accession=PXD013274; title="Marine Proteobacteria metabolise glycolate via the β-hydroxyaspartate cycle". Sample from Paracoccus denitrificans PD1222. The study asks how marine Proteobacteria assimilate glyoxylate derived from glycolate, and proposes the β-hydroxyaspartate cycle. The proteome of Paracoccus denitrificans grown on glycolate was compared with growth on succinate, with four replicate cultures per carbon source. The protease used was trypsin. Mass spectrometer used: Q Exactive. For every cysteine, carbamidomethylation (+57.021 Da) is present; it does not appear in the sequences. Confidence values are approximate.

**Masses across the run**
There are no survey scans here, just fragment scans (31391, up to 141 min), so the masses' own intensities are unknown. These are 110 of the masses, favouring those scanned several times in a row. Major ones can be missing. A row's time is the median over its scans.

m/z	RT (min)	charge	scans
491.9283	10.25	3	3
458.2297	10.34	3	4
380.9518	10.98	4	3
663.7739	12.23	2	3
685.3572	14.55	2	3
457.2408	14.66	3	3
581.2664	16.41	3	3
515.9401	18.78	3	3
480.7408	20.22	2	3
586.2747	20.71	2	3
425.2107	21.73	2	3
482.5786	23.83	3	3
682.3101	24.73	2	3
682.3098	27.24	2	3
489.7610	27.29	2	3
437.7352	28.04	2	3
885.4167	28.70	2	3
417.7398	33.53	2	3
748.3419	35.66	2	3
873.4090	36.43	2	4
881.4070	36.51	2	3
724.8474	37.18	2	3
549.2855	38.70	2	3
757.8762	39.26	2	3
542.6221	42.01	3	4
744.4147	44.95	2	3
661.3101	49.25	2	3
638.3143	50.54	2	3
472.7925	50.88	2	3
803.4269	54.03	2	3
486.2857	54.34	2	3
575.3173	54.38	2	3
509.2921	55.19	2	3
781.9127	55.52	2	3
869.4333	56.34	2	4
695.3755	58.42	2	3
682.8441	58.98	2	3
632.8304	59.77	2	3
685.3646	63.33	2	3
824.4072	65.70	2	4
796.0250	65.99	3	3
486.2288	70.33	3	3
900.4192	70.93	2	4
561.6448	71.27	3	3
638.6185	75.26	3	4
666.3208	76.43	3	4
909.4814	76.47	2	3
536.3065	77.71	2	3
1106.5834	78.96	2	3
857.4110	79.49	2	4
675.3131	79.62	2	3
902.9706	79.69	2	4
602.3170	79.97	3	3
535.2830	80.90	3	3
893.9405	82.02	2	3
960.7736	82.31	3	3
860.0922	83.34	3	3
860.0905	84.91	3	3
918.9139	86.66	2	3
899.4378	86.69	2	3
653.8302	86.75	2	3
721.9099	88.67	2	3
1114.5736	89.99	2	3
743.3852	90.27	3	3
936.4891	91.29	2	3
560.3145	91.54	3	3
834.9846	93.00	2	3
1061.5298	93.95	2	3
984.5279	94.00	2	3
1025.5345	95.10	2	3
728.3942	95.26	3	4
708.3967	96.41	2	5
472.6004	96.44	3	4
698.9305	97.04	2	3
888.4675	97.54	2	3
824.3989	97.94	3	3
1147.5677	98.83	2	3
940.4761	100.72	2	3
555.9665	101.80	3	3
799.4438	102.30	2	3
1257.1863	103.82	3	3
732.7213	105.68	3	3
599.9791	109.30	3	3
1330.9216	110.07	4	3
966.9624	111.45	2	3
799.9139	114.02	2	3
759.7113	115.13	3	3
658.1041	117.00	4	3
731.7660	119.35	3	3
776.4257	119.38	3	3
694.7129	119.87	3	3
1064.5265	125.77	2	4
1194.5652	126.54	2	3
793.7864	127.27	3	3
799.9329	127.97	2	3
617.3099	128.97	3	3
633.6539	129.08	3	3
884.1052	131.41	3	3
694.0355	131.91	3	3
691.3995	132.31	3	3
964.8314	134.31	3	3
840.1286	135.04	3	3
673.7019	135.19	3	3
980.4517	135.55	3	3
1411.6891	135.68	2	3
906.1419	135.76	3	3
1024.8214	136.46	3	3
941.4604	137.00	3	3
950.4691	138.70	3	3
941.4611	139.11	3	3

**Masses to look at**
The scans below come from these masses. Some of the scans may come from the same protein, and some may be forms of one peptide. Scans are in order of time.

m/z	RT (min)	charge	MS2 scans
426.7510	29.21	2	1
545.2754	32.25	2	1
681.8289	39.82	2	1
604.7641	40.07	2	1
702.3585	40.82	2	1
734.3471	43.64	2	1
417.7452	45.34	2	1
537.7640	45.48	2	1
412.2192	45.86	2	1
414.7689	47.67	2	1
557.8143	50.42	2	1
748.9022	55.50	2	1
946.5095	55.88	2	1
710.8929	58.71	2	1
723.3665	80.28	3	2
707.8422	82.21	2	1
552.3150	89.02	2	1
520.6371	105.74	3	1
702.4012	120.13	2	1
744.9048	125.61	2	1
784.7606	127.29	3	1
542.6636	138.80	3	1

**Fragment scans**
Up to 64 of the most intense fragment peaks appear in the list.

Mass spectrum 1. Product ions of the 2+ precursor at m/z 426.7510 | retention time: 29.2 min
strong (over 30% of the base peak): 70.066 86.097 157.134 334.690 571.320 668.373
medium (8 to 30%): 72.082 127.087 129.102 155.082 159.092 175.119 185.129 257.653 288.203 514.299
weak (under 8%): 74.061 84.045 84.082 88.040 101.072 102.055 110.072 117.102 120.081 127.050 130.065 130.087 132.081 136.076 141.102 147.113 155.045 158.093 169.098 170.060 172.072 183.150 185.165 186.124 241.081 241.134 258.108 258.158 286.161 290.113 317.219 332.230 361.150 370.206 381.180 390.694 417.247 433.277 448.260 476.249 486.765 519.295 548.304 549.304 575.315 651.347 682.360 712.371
Fragment assignments: 175.12: y1 +R, 288.20: y2 +L, 417.25: y3 +E, 514.30: y4 +P, 257.65: y4^2+, 571.32: y5 +G, 286.16: y5^2+, 668.37: y6 +P, 334.69: y6^2+, 370.21: y7^2+ +A, 185.13: b2 +LA, 158.09: y1-NH3, 651.35: y6-NH3, 157.13: a2, 127.09: internal PG-CO, 141.10: internal AP-CO, 155.08: internal PG, 169.10: internal AP, 381.18: internal PGPE, 70.07: imm(P), 84.05: imm(E-H2O), 86.10: imm(L/I), 102.06: imm(E)
Peptide: LAPGPELR
Assignment confidence: 99%
Alternative assignments: -
Protein: Surface antigen (D15) (Pden_2679, A1B5H2)
Further peaks fit a co-eluting peptide: GNYAMGLK (2+, m/z 427.22): 147.11: y1, 172.07: b2, 317.22: y3, 448.26: y4, 519.30: y5, 682.36: y6

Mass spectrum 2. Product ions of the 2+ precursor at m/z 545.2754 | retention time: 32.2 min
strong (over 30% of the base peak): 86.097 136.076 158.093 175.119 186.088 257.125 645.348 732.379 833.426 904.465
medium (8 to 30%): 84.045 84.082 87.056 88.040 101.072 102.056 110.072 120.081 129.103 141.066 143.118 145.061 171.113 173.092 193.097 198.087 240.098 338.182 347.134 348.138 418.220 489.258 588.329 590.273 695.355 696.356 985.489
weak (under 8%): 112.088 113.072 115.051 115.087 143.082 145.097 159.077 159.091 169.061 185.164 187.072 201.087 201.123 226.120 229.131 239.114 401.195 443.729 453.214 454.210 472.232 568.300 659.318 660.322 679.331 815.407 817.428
Fragment assignments: 175.12: y1 +R, 418.22: y3 +GW, 489.26: y4 +A, 588.33: y5 +V, 645.35: y6 +G, 732.38: y7 +S, 833.43: y8 +T, 904.47: y9 +A, 186.09: b2 +NA, 257.13: b3 +A, 401.20: y3-NH3, 472.23: y4-NH3, 443.73: y9-H2O^2+, 169.06: b2-NH3, 239.11: b3-H2O, 240.10: b3-NH3, 87.06: a1, 158.09: a2, 229.13: a3, 115.09: internal AA-CO, 143.08: internal AA, 143.12: internal VA-CO, 145.06: internal SG, 145.10: internal AT-CO, 171.11: internal VA, 173.09: internal AT, 112.09: imm(R-NH3), 159.09: imm(W)
Peptide: NAATSGVAGWR
Assignment confidence: 99%
Alternative assignments: -
Protein: Surface antigen (D15) (Pden_2679, A1B5H2)

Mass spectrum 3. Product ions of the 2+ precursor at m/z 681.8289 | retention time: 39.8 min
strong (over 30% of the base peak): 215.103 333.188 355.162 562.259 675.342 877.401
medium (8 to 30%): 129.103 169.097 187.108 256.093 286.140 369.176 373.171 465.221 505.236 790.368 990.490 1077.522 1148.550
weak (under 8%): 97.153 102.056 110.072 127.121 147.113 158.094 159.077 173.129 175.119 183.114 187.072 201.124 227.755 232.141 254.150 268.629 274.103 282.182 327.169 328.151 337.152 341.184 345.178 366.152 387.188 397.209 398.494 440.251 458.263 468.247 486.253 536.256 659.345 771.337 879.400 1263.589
Fragment assignments: 175.12: y1 +R, 232.14: y2 +G, 333.19: y3 +T, 505.24: y5 +GD, 562.26: y6 +G, 675.34: y7 +I, 790.37: y8 +D, 877.40: y9 +S, 990.49: y10 +I, 1077.52: y11 +S, 1148.55: y12 +A, 1263.59: y13 +D, 215.10: b2 +VD, 286.14: b3 +A, 373.17: b4 +S, 486.25: b5 +I, 158.09: y1-NH3, 355.16: b4-H2O, 468.25: b5-H2O, 187.11: a2, 345.18: a4, 458.26: a5, 159.08: internal AS, 173.13: internal SI-CO, 183.11: internal SI-H2O, 187.07: internal DA, 201.12: internal SI, 256.09: internal DAS-H2O, 274.10: internal DAS, 387.19: internal DASI
Peptide: VDASISDIGGDTGR
Assignment confidence: 99%
Alternative assignments: -
Protein: Surface antigen (D15) (Pden_2679, A1B5H2)

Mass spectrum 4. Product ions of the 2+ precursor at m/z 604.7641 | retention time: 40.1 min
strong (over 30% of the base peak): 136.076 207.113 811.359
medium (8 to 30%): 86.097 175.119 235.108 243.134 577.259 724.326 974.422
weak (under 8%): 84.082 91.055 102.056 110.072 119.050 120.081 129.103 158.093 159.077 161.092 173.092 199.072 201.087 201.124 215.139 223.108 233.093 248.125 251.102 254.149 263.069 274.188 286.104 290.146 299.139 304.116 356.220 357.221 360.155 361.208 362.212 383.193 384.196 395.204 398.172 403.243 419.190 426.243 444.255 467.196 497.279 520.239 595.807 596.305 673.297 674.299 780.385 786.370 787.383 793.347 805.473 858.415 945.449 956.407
Fragment assignments: 175.12: y1 +R, 290.15: y2 +D, 419.19: y3 +E, 520.24: y4 +T, 577.26: y5 +G, 724.33: y6 +F, 811.36: y7 +S, 974.42: y8 +Y, 235.11: b2 +AY, 398.17: b3 +Y, 158.09: y1-NH3, 793.35: y7-H2O, 956.41: y8-H2O, 467.20: b4-H2O, 207.11: a2, 159.08: internal GT, 223.11: internal YS-CO, 233.09: internal YS-H2O, 251.10: internal YS, 102.06: imm(E), 120.08: imm(F), 136.08: imm(Y)
Peptide: AYYSFGTEDR
Assignment confidence: 99%
Alternative assignments: -
Protein: Surface antigen (D15) (Pden_2679, A1B5H2)

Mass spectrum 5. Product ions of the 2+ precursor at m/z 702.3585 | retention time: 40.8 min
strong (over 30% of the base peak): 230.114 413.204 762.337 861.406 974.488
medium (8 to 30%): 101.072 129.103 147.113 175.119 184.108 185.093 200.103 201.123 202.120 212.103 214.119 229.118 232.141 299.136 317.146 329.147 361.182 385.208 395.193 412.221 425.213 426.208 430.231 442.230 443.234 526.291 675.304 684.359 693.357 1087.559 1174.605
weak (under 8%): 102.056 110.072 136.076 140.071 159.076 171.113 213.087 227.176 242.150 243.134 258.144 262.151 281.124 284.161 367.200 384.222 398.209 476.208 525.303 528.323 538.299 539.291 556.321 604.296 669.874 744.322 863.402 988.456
Fragment assignments: 175.12: y1 +R, 232.14: y2 +G, 361.18: y3 +E, 476.21: y4 +D, 675.30: y6 +AQ, 762.34: y7 +S, 861.41: y8 +V, 974.49: y9 +L, 1174.61: y11 +SL, 230.11: b2 +QT, 317.15: b3 +S, 430.23: b4 +L, 329.15: y6-H2O^2+, 744.32: y7-H2O, 212.10: b2-H2O, 213.09: b2-NH3, 299.14: b3-H2O, 412.22: b4-H2O, 413.20: b4-NH3, 525.30: b5-H2O, 526.29: b5-NH3, 101.07: a1, 202.12: a2, 693.36: parent-H2O^2+, 159.08: internal SA, 200.10: internal AQ, 201.12: internal SL, 227.18: internal LL, 258.14: internal VSA, 102.06: imm(E)
Peptide: QTSLLVSAQDEGR
Assignment confidence: 99%
Alternative assignments: -
Protein: Surface antigen (D15) (Pden_2679, A1B5H2)

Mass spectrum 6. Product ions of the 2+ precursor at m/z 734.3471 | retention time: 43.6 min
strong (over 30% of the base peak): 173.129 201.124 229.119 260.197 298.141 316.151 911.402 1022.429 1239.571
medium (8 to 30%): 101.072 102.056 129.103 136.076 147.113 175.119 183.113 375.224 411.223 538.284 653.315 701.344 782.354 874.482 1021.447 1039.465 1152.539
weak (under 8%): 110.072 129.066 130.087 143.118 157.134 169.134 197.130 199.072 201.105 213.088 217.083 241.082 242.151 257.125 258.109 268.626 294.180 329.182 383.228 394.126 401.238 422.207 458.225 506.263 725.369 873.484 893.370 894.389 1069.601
Fragment assignments: 147.11: y1 +K, 260.20: y2 +L, 375.22: y3 +D, 538.28: y4 +Y, 653.32: y5 +D, 782.35: y6 +E, 911.40: y7 +E, 1039.47: y8 +Q, 1152.54: y9 +L, 1239.57: y10 +S, 229.12: b2 +VE, 316.15: b3 +S, 129.10: y1-H2O, 130.09: y1-NH3, 1021.45: y8-H2O, 1022.43: y8-NH3, 298.14: b3-H2O, 411.22: b4-H2O, 201.12: a2, 199.07: internal ES-H2O, 217.08: internal ES, 242.15: internal LQ, 258.11: internal QE, 329.18: internal SLQ, 394.13: internal DYD, 458.23: internal ESLQ, 101.07: imm(Q), 102.06: imm(E), 136.08: imm(Y)
Peptide: VESLQEEDYDLK
Assignment confidence: 99%
Alternative assignments: -
Protein: Surface antigen (D15) (Pden_2679, A1B5H2)

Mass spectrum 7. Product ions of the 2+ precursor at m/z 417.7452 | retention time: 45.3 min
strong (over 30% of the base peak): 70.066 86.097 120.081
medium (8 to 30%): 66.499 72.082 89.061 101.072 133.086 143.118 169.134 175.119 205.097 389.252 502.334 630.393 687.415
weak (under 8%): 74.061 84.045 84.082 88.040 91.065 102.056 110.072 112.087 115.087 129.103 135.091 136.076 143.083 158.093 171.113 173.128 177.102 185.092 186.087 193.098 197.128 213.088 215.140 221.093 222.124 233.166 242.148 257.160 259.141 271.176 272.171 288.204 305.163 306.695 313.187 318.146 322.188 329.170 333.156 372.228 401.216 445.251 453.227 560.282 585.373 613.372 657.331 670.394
Fragment assignments: 175.12: y1 +R, 288.20: y2 +I, 389.25: y3 +T, 502.33: y4 +L, 630.39: y5 +Q, 687.42: y6 +G, 205.10: b2 +FG, 333.16: b3 +Q, 158.09: y1-NH3, 271.18: y2-NH3, 372.23: y3-NH3, 613.37: y5-NH3, 306.70: y5-H2O^2+, 670.39: y6-NH3, 177.10: a2, 305.16: a3, 186.09: internal GQ, 197.13: internal LT-H2O, 215.14: internal LT, 242.15: internal QL, 74.06: imm(T), 84.05: imm(Q-NH3), 86.10: imm(L/I), 101.07: imm(Q), 112.09: imm(R-NH3), 120.08: imm(F)
Peptide: FGQLTIR
Assignment confidence: 99%
Alternative assignments: -
Protein: Surface antigen (D15) (Pden_2679, A1B5H2)

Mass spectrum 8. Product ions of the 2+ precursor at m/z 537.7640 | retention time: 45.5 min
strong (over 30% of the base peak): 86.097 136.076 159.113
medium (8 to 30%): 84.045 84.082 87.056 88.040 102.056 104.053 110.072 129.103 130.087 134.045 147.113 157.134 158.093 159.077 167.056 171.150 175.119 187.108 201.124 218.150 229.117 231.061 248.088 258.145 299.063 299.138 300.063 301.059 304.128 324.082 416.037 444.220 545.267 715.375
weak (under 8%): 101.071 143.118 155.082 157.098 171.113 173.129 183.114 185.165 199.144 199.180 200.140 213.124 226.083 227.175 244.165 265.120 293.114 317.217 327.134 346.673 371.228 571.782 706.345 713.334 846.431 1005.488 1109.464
Fragment assignments: 175.12: y1 +R, 444.22: y4 +PGD, 545.27: y5 +T, 715.38: y7 +GL, 229.12: b2 +LD, 158.09: y1-NH3, 201.12: a2, 86.10: imm(L/I), 88.04: imm(D), 104.05: imm(M)
Peptide: LDMGLTPGDR
Assignment confidence: 99%
Alternative assignments: -
Protein: Transcriptional regulator, AbrB family (Pden_3177, A1B6W4)

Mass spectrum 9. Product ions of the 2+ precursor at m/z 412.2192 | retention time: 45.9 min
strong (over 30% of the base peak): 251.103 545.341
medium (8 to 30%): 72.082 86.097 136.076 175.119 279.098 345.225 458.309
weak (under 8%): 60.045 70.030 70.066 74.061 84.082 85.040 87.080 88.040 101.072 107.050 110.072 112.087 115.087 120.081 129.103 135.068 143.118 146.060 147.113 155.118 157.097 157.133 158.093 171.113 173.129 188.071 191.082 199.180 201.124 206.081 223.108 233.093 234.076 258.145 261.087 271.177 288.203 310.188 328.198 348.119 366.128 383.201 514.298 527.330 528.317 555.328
Fragment assignments: 175.12: y1 +R, 288.20: y2 +L, 345.23: y3 +G, 458.31: y4 +L, 545.34: y5 +S, 279.10: b2 +DY, 366.13: b3 +S, 158.09: y1-NH3, 271.18: y2-NH3, 328.20: y3-NH3, 527.33: y5-H2O, 528.32: y5-NH3, 261.09: b2-H2O, 348.12: b3-H2O, 88.04: a1, 251.10: a2, 143.12: internal LG-CO, 171.11: internal LG, 173.13: internal SL-CO, 201.12: internal SL, 258.15: internal SLG, 60.05: imm(S), 86.10: imm(L/I), 112.09: imm(R-NH3), 136.08: imm(Y)
Peptide: DYSLGLR
Assignment confidence: 99%
Alternative assignments: -
Protein: Surface antigen (D15) (Pden_2679, A1B5H2)

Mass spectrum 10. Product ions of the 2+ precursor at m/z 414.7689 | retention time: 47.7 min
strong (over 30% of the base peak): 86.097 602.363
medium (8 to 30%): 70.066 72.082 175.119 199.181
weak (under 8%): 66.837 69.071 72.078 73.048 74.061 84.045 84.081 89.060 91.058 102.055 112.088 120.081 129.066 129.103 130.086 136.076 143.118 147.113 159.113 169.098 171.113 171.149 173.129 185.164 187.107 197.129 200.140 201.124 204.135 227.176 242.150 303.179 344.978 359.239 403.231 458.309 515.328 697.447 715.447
Fragment assignments: 175.12: y1 +R, 303.18: y2 +Q, 515.33: y4 +VL, 602.36: y5 +S, 715.45: y6 +L, 227.18: b2 +IL, 199.18: a2, 159.11: internal SV-CO, 169.10: internal SV-H2O, 173.13: internal LS-CO, 187.11: internal SV, 201.12: internal LS, 242.15: internal LQ, 72.08: imm(V), 84.05: imm(Q-NH3), 86.10: imm(L/I), 112.09: imm(R-NH3)
Peptide: ILSVLQR
Assignment confidence: 90%
Alternative assignments: -
Protein: Transcriptional regulator, AsnC family (Pden_2266, A1B4B4)

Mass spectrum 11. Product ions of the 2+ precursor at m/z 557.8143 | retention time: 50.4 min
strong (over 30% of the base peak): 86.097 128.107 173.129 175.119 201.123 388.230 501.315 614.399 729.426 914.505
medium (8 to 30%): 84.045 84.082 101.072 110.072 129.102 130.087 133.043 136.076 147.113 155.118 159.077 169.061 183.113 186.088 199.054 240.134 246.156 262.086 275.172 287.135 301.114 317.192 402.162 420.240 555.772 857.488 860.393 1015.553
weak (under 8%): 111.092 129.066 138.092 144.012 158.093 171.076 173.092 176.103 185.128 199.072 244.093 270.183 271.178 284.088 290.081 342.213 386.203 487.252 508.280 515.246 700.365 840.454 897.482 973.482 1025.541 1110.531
Fragment assignments: 175.12: y1 +R, 246.16: y2 +A, 317.19: y3 +A, 388.23: y4 +A, 501.32: y5 +L, 614.40: y6 +I, 729.43: y7 +D, 857.49: y8 +Q, 914.51: y9 +G, 1015.55: y10 +T, 508.28: y10^2+, 201.12: b2 +VT, 386.20: b4 +GQ, 158.09: y1-NH3, 840.45: y8-NH3, 420.24: y8-H2O^2+, 897.48: y9-NH3, 183.11: b2-H2O, 240.13: b3-H2O, 173.13: a2, 159.08: internal TG, 185.13: internal LA, 186.09: internal GQ, 244.09: internal QD, 287.14: internal TGQ, 301.11: internal GQD, 402.16: internal TGQD, 84.05: imm(Q-NH3), 86.10: imm(L/I), 101.07: imm(Q)
Peptide: VTGQDILAAAR
Assignment confidence: 99%
Alternative assignments: -
Protein: Surface antigen (D15) (Pden_2679, A1B5H2)

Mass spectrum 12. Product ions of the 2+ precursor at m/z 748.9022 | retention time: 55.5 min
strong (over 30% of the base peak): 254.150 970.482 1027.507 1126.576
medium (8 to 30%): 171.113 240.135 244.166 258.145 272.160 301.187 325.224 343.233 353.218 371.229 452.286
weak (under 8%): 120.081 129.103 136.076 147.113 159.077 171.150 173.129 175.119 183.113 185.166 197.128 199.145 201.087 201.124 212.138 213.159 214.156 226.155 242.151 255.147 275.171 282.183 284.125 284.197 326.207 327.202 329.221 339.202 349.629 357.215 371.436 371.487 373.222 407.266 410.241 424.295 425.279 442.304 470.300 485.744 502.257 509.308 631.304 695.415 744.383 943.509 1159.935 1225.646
Fragment assignments: 175.12: y1 +R, 373.22: y3 +TP, 502.26: y4 +E, 631.30: y5 +E, 744.38: y6 +I, 970.48: y8 +PE, 485.74: y8^2+, 1027.51: y9 +G, 1126.58: y10 +V, 171.11: b2 +LG, 272.16: b3 +T, 371.23: b4 +V, 470.30: b5 +V, 1225.65: b12, 255.15: y2-NH3, 254.15: b3-H2O, 353.22: b4-H2O, 452.29: b5-H2O, 509.31: b6-H2O, 244.17: a3, 343.23: a4, 442.30: a5, 159.08: internal GT, 171.15: internal VV-CO, 173.13: internal TV-CO, 183.11: internal TV-H2O, 199.15: internal VV, 201.12: internal TV, 240.14: internal GTV-H2O, 258.15: internal GTV, 284.13: internal GPE, 357.22: internal GTVV
Peptide: LGTVVGPEIEETPR
Assignment confidence: 99%
Alternative assignments: -
Protein: Surface antigen (D15) (Pden_2679, A1B5H2)

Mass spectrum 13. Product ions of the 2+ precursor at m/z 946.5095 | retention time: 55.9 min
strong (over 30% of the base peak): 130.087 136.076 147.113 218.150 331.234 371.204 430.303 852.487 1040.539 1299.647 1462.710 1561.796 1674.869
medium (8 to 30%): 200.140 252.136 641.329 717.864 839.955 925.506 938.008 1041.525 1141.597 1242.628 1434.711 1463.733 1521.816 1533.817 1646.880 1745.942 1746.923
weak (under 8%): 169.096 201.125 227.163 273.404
Fragment assignments: 147.11: y1 +K, 218.15: y2 +A, 331.23: y3 +L, 430.30: y4 +V, 852.49: y8, 1521.82: y15, 371.20: b3 +VDR, 925.51: b9, 1040.54: b10 +D, 1141.60: b11 +T, 1242.63: b12 +T, 1299.65: b13 +G, 1462.71: b14 +Y, 1561.80: b15 +V, 1674.87: b16 +L, 130.09: y1-NH3, 200.14: y2-H2O, 201.13: y2-NH3, 641.33: b13-H2O^2+, 1646.88: a16, 938.01: parent-NH3^2+, 169.10: internal PA, 136.08: imm(Y)
Peptide: VDRPATITADTTGYVLAK
Assignment confidence: 99%
Alternative assignments: -
Protein: Surface antigen (D15) (Pden_2679, A1B5H2)

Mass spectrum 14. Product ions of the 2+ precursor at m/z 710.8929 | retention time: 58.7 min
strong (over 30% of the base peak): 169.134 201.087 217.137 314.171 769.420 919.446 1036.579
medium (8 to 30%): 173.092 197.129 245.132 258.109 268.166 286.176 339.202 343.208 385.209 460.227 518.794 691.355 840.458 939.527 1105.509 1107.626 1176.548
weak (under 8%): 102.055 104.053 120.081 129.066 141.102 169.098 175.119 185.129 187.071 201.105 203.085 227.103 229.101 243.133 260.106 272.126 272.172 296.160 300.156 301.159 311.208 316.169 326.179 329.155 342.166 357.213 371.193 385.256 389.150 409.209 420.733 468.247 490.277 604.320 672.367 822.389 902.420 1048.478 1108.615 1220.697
Fragment assignments: 175.12: y1 +R, 272.17: y2 +P, 385.26: y3 +L, 672.37: y6 +GTE, 769.42: y7 +P, 840.46: y8 +A, 420.73: y8^2+, 939.53: y9 +V, 1036.58: y10 +P, 518.79: y10^2+, 1107.63: y11 +A, 1220.70: y12 +I, 201.09: b2 +AE, 314.17: b3 +I, 385.21: b4 +A, 296.16: b3-H2O, 173.09: a2, 286.18: a3, 357.21: a4, 141.10: internal AP-CO, 169.10: internal AP, 169.13: internal PV-CO, 185.13: internal IA, 197.13: internal PV, 243.13: internal EI, 268.17: internal APV, 339.20: internal APVA, 102.06: imm(E)
Peptide: AEIAPVAPGTELPR
Assignment confidence: 99%
Alternative assignments: -
Protein: Surface antigen (D15) (Pden_2679, A1B5H2)

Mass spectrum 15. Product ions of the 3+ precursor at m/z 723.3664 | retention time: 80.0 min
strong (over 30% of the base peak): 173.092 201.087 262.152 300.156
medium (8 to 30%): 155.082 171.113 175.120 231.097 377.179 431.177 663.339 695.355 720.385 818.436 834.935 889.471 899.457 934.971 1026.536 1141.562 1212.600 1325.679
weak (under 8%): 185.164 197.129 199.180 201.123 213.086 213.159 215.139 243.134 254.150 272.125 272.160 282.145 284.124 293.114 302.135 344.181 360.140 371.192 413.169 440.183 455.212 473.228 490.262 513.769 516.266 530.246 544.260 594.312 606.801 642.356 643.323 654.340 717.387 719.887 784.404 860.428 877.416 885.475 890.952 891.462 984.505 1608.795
Fragment assignments: 175.12: y1 +R, 262.15: y2 +S, 377.18: y3 +D, 490.26: y4 +I, 717.39: y6 +NL, 818.44: y7 +T, 889.47: y8 +A, 1026.54: y9 +H, 513.77: y9^2+, 1141.56: y10 +D, 1212.60: y11 +A, 606.80: y11^2+, 1325.68: y12 +I, 663.34: y12^2+, 719.89: y13^2+ +I, 784.40: y14^2+ +E, 834.94: y15^2+ +T, 899.46: y16^2+ +E, 934.97: y17^2+ +A, 984.51: y18^2+ +V, 201.09: b2 +AE, 300.16: b3 +V, 371.19: b4 +A, 654.34: y12-H2O^2+, 890.95: y16-NH3^2+, 282.15: b3-H2O, 173.09: a2, 272.16: a3, 171.11: internal VA, 213.09: internal ET-H2O, 215.14: internal EI-CO, 231.10: internal ET, 243.13: internal EI, 284.12: internal AET-H2O, 302.14: internal AET, 344.18: internal TEI, 360.14: internal ETE, 431.18: internal AETE, 473.23: internal ETEI, 720.39: y13^2+ isotope
Peptide: AEVAETEIIADHATNLIDSR
Assignment confidence: 99%
Alternative assignments: -
Protein: Surface antigen (D15) (Pden_2679, A1B5H2)

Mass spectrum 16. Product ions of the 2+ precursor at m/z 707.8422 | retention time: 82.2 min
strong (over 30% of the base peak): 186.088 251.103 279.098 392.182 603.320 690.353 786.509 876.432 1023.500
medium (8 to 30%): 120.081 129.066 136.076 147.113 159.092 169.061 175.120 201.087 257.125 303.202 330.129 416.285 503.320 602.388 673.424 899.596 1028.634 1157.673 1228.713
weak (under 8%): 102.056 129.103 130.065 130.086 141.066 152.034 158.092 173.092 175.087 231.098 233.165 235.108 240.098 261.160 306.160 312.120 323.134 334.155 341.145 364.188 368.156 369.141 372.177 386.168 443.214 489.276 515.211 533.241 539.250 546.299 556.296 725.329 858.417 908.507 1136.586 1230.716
Fragment assignments: 175.12: y1 +R, 489.28: y5, 546.30: y6 +G, 603.32: y7 +G, 690.35: y8 +S, 876.43: y9 +W, 1023.50: y10 +F, 1136.59: y11 +L, 279.10: b2 +DY, 392.18: b3 +L, 539.25: b4 +F, 725.33: b5 +W, 158.09: y1-NH3, 858.42: y9-H2O, 251.10: a2, 364.19: a3, 233.17: internal LF-CO, 261.16: internal LF, 306.16: internal FW-CO, 334.16: internal FW, 120.08: imm(F), 136.08: imm(Y), 159.09: imm(W)
Peptide: DYLFWSGGGGTVR
Assignment confidence: 99%
Alternative assignments: -
Protein: Surface antigen (D15) (Pden_2679, A1B5H2)
Further peaks fit a co-eluting peptide: GQAEEIIAVSIGVK (2+, m/z 707.40): 147.11: y1, 186.09: b2, 257.13: b3, 303.20: y3, 386.17: b4, 416.29: y4, 503.32: y5, 515.21: b5, 602.39: y6, 673.42: y7, 786.51: y8, 899.60: y9, 1028.63: y10, 1157.67: y11, 1228.71: y12

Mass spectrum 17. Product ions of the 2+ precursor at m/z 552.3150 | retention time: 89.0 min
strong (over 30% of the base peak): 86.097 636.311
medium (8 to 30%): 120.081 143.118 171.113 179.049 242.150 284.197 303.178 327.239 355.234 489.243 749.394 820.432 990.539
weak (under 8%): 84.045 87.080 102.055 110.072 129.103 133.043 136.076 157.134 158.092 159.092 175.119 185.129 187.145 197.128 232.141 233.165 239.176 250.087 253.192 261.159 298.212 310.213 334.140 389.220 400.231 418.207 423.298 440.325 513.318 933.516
Fragment assignments: 175.12: y1 +R, 232.14: y2 +G, 303.18: y3 +A, 418.21: y4 +D, 489.24: y5 +A, 636.31: y6 +F, 749.39: y7 +L, 820.43: y8 +A, 933.52: y9 +L, 990.54: y10 +G, 171.11: b2 +IG, 284.20: b3 +L, 355.23: b4 +A, 158.09: y1-NH3, 143.12: a2, 327.24: a4, 157.13: internal LA-CO, 185.13: internal LA, 233.17: internal LF-CO, 242.15: internal GLA, 261.16: internal LF, 298.21: internal LAL, 334.14: internal FAD, 86.10: imm(L/I), 120.08: imm(F)
Peptide: IGLALFADAGR
Assignment confidence: 99%
Alternative assignments: -
Protein: Surface antigen (D15) (Pden_2679, A1B5H2)

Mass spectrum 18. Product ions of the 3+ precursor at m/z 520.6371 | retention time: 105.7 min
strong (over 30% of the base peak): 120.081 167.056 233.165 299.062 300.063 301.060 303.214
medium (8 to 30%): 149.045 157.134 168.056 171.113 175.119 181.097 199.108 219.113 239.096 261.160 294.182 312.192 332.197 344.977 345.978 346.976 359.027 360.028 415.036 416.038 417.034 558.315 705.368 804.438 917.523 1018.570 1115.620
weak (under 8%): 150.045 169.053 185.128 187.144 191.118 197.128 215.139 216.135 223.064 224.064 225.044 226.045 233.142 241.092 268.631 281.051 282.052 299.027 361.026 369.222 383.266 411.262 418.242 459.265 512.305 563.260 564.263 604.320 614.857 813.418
Fragment assignments: 175.12: y1 +R, 303.21: y2 +K, 418.24: y3 +D, 604.32: y4 +W, 705.37: y5 +T, 804.44: y6 +V, 917.52: y7 +L, 459.27: y7^2+, 1018.57: y8 +T, 1115.62: y9 +P, 558.32: y9^2+, 614.86: y10^2+ +L, 261.16: b2 +LF, 332.20: b3 +A, 233.17: a2, 294.18: internal LPT-H2O, 312.19: internal LPT, 411.26: internal PTLV, 512.31: internal PTLVT, 120.08: imm(F)
Peptide: LFALPTLVTWDKR
Assignment confidence: 99%
Alternative assignments: -
Protein: Surface antigen (D15) (Pden_2679, A1B5H2)

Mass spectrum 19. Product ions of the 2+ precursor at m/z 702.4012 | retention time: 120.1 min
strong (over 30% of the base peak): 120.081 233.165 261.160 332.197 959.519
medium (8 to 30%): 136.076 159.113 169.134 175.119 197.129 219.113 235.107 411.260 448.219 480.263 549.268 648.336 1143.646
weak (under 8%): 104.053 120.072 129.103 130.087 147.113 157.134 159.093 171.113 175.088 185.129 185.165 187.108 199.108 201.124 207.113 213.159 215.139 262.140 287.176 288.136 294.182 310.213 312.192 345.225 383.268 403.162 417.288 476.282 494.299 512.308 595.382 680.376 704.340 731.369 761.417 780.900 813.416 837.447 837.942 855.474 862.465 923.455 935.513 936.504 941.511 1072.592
Compared with scan 18, the neutral mass is about 156.10 Da lighter. Shared peaks include that scan's b2 and b3. Shifted by that mass: that scan's y2 to 147.11 (y1 here), y3 to 262.14 (y2 here), y4 to 448.22 (y3 here), y5 to 549.27 (y4 here), y6 to 648.34 (y5 here).
Fragment assignments: 147.11: y1 +K, 262.14: y2 +D, 448.22: y3 +W, 549.27: y4 +T, 648.34: y5 +V, 761.42: y6 +L, 862.47: y7 +T, 959.52: y8 +P, 480.26: y8^2+, 1072.59: y9 +L, 1143.65: y10 +A, 261.16: b2 +LF, 332.20: b3 +A, 129.10: y1-H2O, 130.09: y1-NH3, 941.51: y8-H2O, 233.17: a2, 157.13: internal AL-CO, 171.11: internal PT-CO, 185.13: internal AL, 185.17: internal LV-CO, 197.13: internal TL-H2O, 199.11: internal PT, 201.12: internal VT, 213.16: internal LV, 215.14: internal TL, 219.11: internal FA, 288.14: internal TW, 294.18: internal LPT-H2O, 312.19: internal LPT, 403.16: internal TWD, 411.26: internal PTLV, 512.31: internal PTLVT, 120.08: imm(F), 159.09: imm(W)
Peptide: LFALPTLVTWDK
Assignment confidence: 99%
Alternative assignments: -
Protein: Surface antigen (D15) (Pden_2679, A1B5H2)

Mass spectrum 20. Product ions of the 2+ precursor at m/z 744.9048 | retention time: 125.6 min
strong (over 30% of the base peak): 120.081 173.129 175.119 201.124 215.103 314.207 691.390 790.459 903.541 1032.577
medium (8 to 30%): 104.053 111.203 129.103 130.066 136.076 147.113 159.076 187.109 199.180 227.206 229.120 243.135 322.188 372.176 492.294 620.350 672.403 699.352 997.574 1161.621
Fragment assignments: 175.12: y1 +R, 322.19: y2 +F, 492.29: y4 +GL, 620.35: y5 +Q, 691.39: y6 +A, 790.46: y7 +V, 903.54: y8 +L, 1032.58: y9 +E, 1161.62: y10 +E, 215.10: b2 +VD, 699.35: b6, 187.11: a2, 201.12: internal DL-CO, 229.12: internal DL, 243.14: internal LE, 372.18: internal LEE, 120.08: imm(F)
Peptide: VDLEELVAQGLFR
Assignment confidence: 99%
Alternative assignments: -
Protein: Nif-specific regulatory protein (Pden_4405, A1BAC5)

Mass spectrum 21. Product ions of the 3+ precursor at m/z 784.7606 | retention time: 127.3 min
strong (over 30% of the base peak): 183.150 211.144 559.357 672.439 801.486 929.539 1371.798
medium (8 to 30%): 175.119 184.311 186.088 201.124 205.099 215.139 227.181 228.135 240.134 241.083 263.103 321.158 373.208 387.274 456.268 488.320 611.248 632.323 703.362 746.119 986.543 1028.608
Fragment assignments: 175.12: y1 +R, 387.27: y3 +VI, 488.32: y4 +T, 559.36: y5 +A, 672.44: y6 +L, 801.49: y7 +E, 929.54: y8 +Q, 1028.61: y9 +V, 1371.80: y12 +PFV, 186.09: b3 +GGA, 611.25: b6 +YDF, 456.27: y8-H2O^2+, 703.36: b13-H2O^2+, 201.12: internal TV, 228.14: internal VQ, 263.10: internal DF
Peptide: GGAYDFIEKPFVVQELATVIR
Assignment confidence: 99%
Alternative assignments: -
Protein: Nif-specific regulatory protein (Pden_4405, A1BAC5)

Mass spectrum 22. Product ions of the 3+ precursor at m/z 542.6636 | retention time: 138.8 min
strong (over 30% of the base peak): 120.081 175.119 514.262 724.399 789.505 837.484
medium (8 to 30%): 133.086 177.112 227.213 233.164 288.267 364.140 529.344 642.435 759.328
Fragment assignments: 175.12: y1 +R, 529.34: y4 +QLL, 642.44: y5 +L, 789.51: y6 +F, 514.26: b4, 724.40: b6 +PL, 837.48: b7 +L, 120.08: imm(F)
Peptide: REDIPLLFLQLLR
Assignment confidence: 99%
Alternative assignments: -
Protein: Nif-specific regulatory protein (Pden_4405, A1BAC5)

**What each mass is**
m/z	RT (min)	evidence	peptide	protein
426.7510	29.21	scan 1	LAPGPELR	Surface antigen (D15) (A1B5H2)
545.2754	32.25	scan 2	NAATSGVAGWR	Surface antigen (D15) (A1B5H2)
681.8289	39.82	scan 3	VDASISDIGGDTGR	Surface antigen (D15) (A1B5H2)
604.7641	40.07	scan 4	AYYSFGTEDR	Surface antigen (D15) (A1B5H2)
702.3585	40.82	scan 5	QTSLLVSAQDEGR	Surface antigen (D15) (A1B5H2)
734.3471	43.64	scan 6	VESLQEEDYDLK	Surface antigen (D15) (A1B5H2)
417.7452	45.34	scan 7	FGQLTIR	Surface antigen (D15) (A1B5H2)
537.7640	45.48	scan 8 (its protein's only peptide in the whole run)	LDMGLTPGDR	Transcriptional regulator, AbrB family (A1B6W4) (rests on one peptide)
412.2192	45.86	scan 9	DYSLGLR	Surface antigen (D15) (A1B5H2)
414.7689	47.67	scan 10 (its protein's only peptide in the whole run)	ILSVLQR	Transcriptional regulator, AsnC family (A1B4B4) (rests on one peptide)
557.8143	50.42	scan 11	VTGQDILAAAR	Surface antigen (D15) (A1B5H2)
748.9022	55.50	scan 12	LGTVVGPEIEETPR	Surface antigen (D15) (A1B5H2)
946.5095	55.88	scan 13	VDRPATITADTTGYVLAK	Surface antigen (D15) (A1B5H2)
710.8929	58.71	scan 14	AEIAPVAPGTELPR	Surface antigen (D15) (A1B5H2)
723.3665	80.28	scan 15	AEVAETEIIADHATNLIDSR	Surface antigen (D15) (A1B5H2)
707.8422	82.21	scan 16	DYLFWSGGGGTVR	Surface antigen (D15) (A1B5H2)
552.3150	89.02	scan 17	IGLALFADAGR	Surface antigen (D15) (A1B5H2)
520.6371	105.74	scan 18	LFALPTLVTWDKR	Surface antigen (D15) (A1B5H2)
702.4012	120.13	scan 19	LFALPTLVTWDK	Surface antigen (D15) (A1B5H2)
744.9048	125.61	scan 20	VDLEELVAQGLFR	Nif-specific regulatory protein (A1BAC5)
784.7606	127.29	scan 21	GGAYDFIEKPFVVQELATVIR	Nif-specific regulatory protein (A1BAC5)
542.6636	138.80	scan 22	REDIPLLFLQLLR	Nif-specific regulatory protein (A1BAC5)

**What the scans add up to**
- Scans 1, 2, 3, 4, 5, 6, 7, 9, 11, 12, 13, 14, 15, 16, 17, 18 and 19: 17 peptides of Surface antigen (D15) (Pden_2679, A1B5H2). These scans cover residues 68-91, 150-163, 178-188, 195-214, 217-231, 334-384, 424-436, 474-483, 492-518 and 559-569 of its 627 residues.
- Scans 20, 21 and 22: 3 peptides of Nif-specific regulatory protein (Pden_4405, A1BAC5). These scans cover residues 95-115, 286-298 and 319-331 of its 448 residues.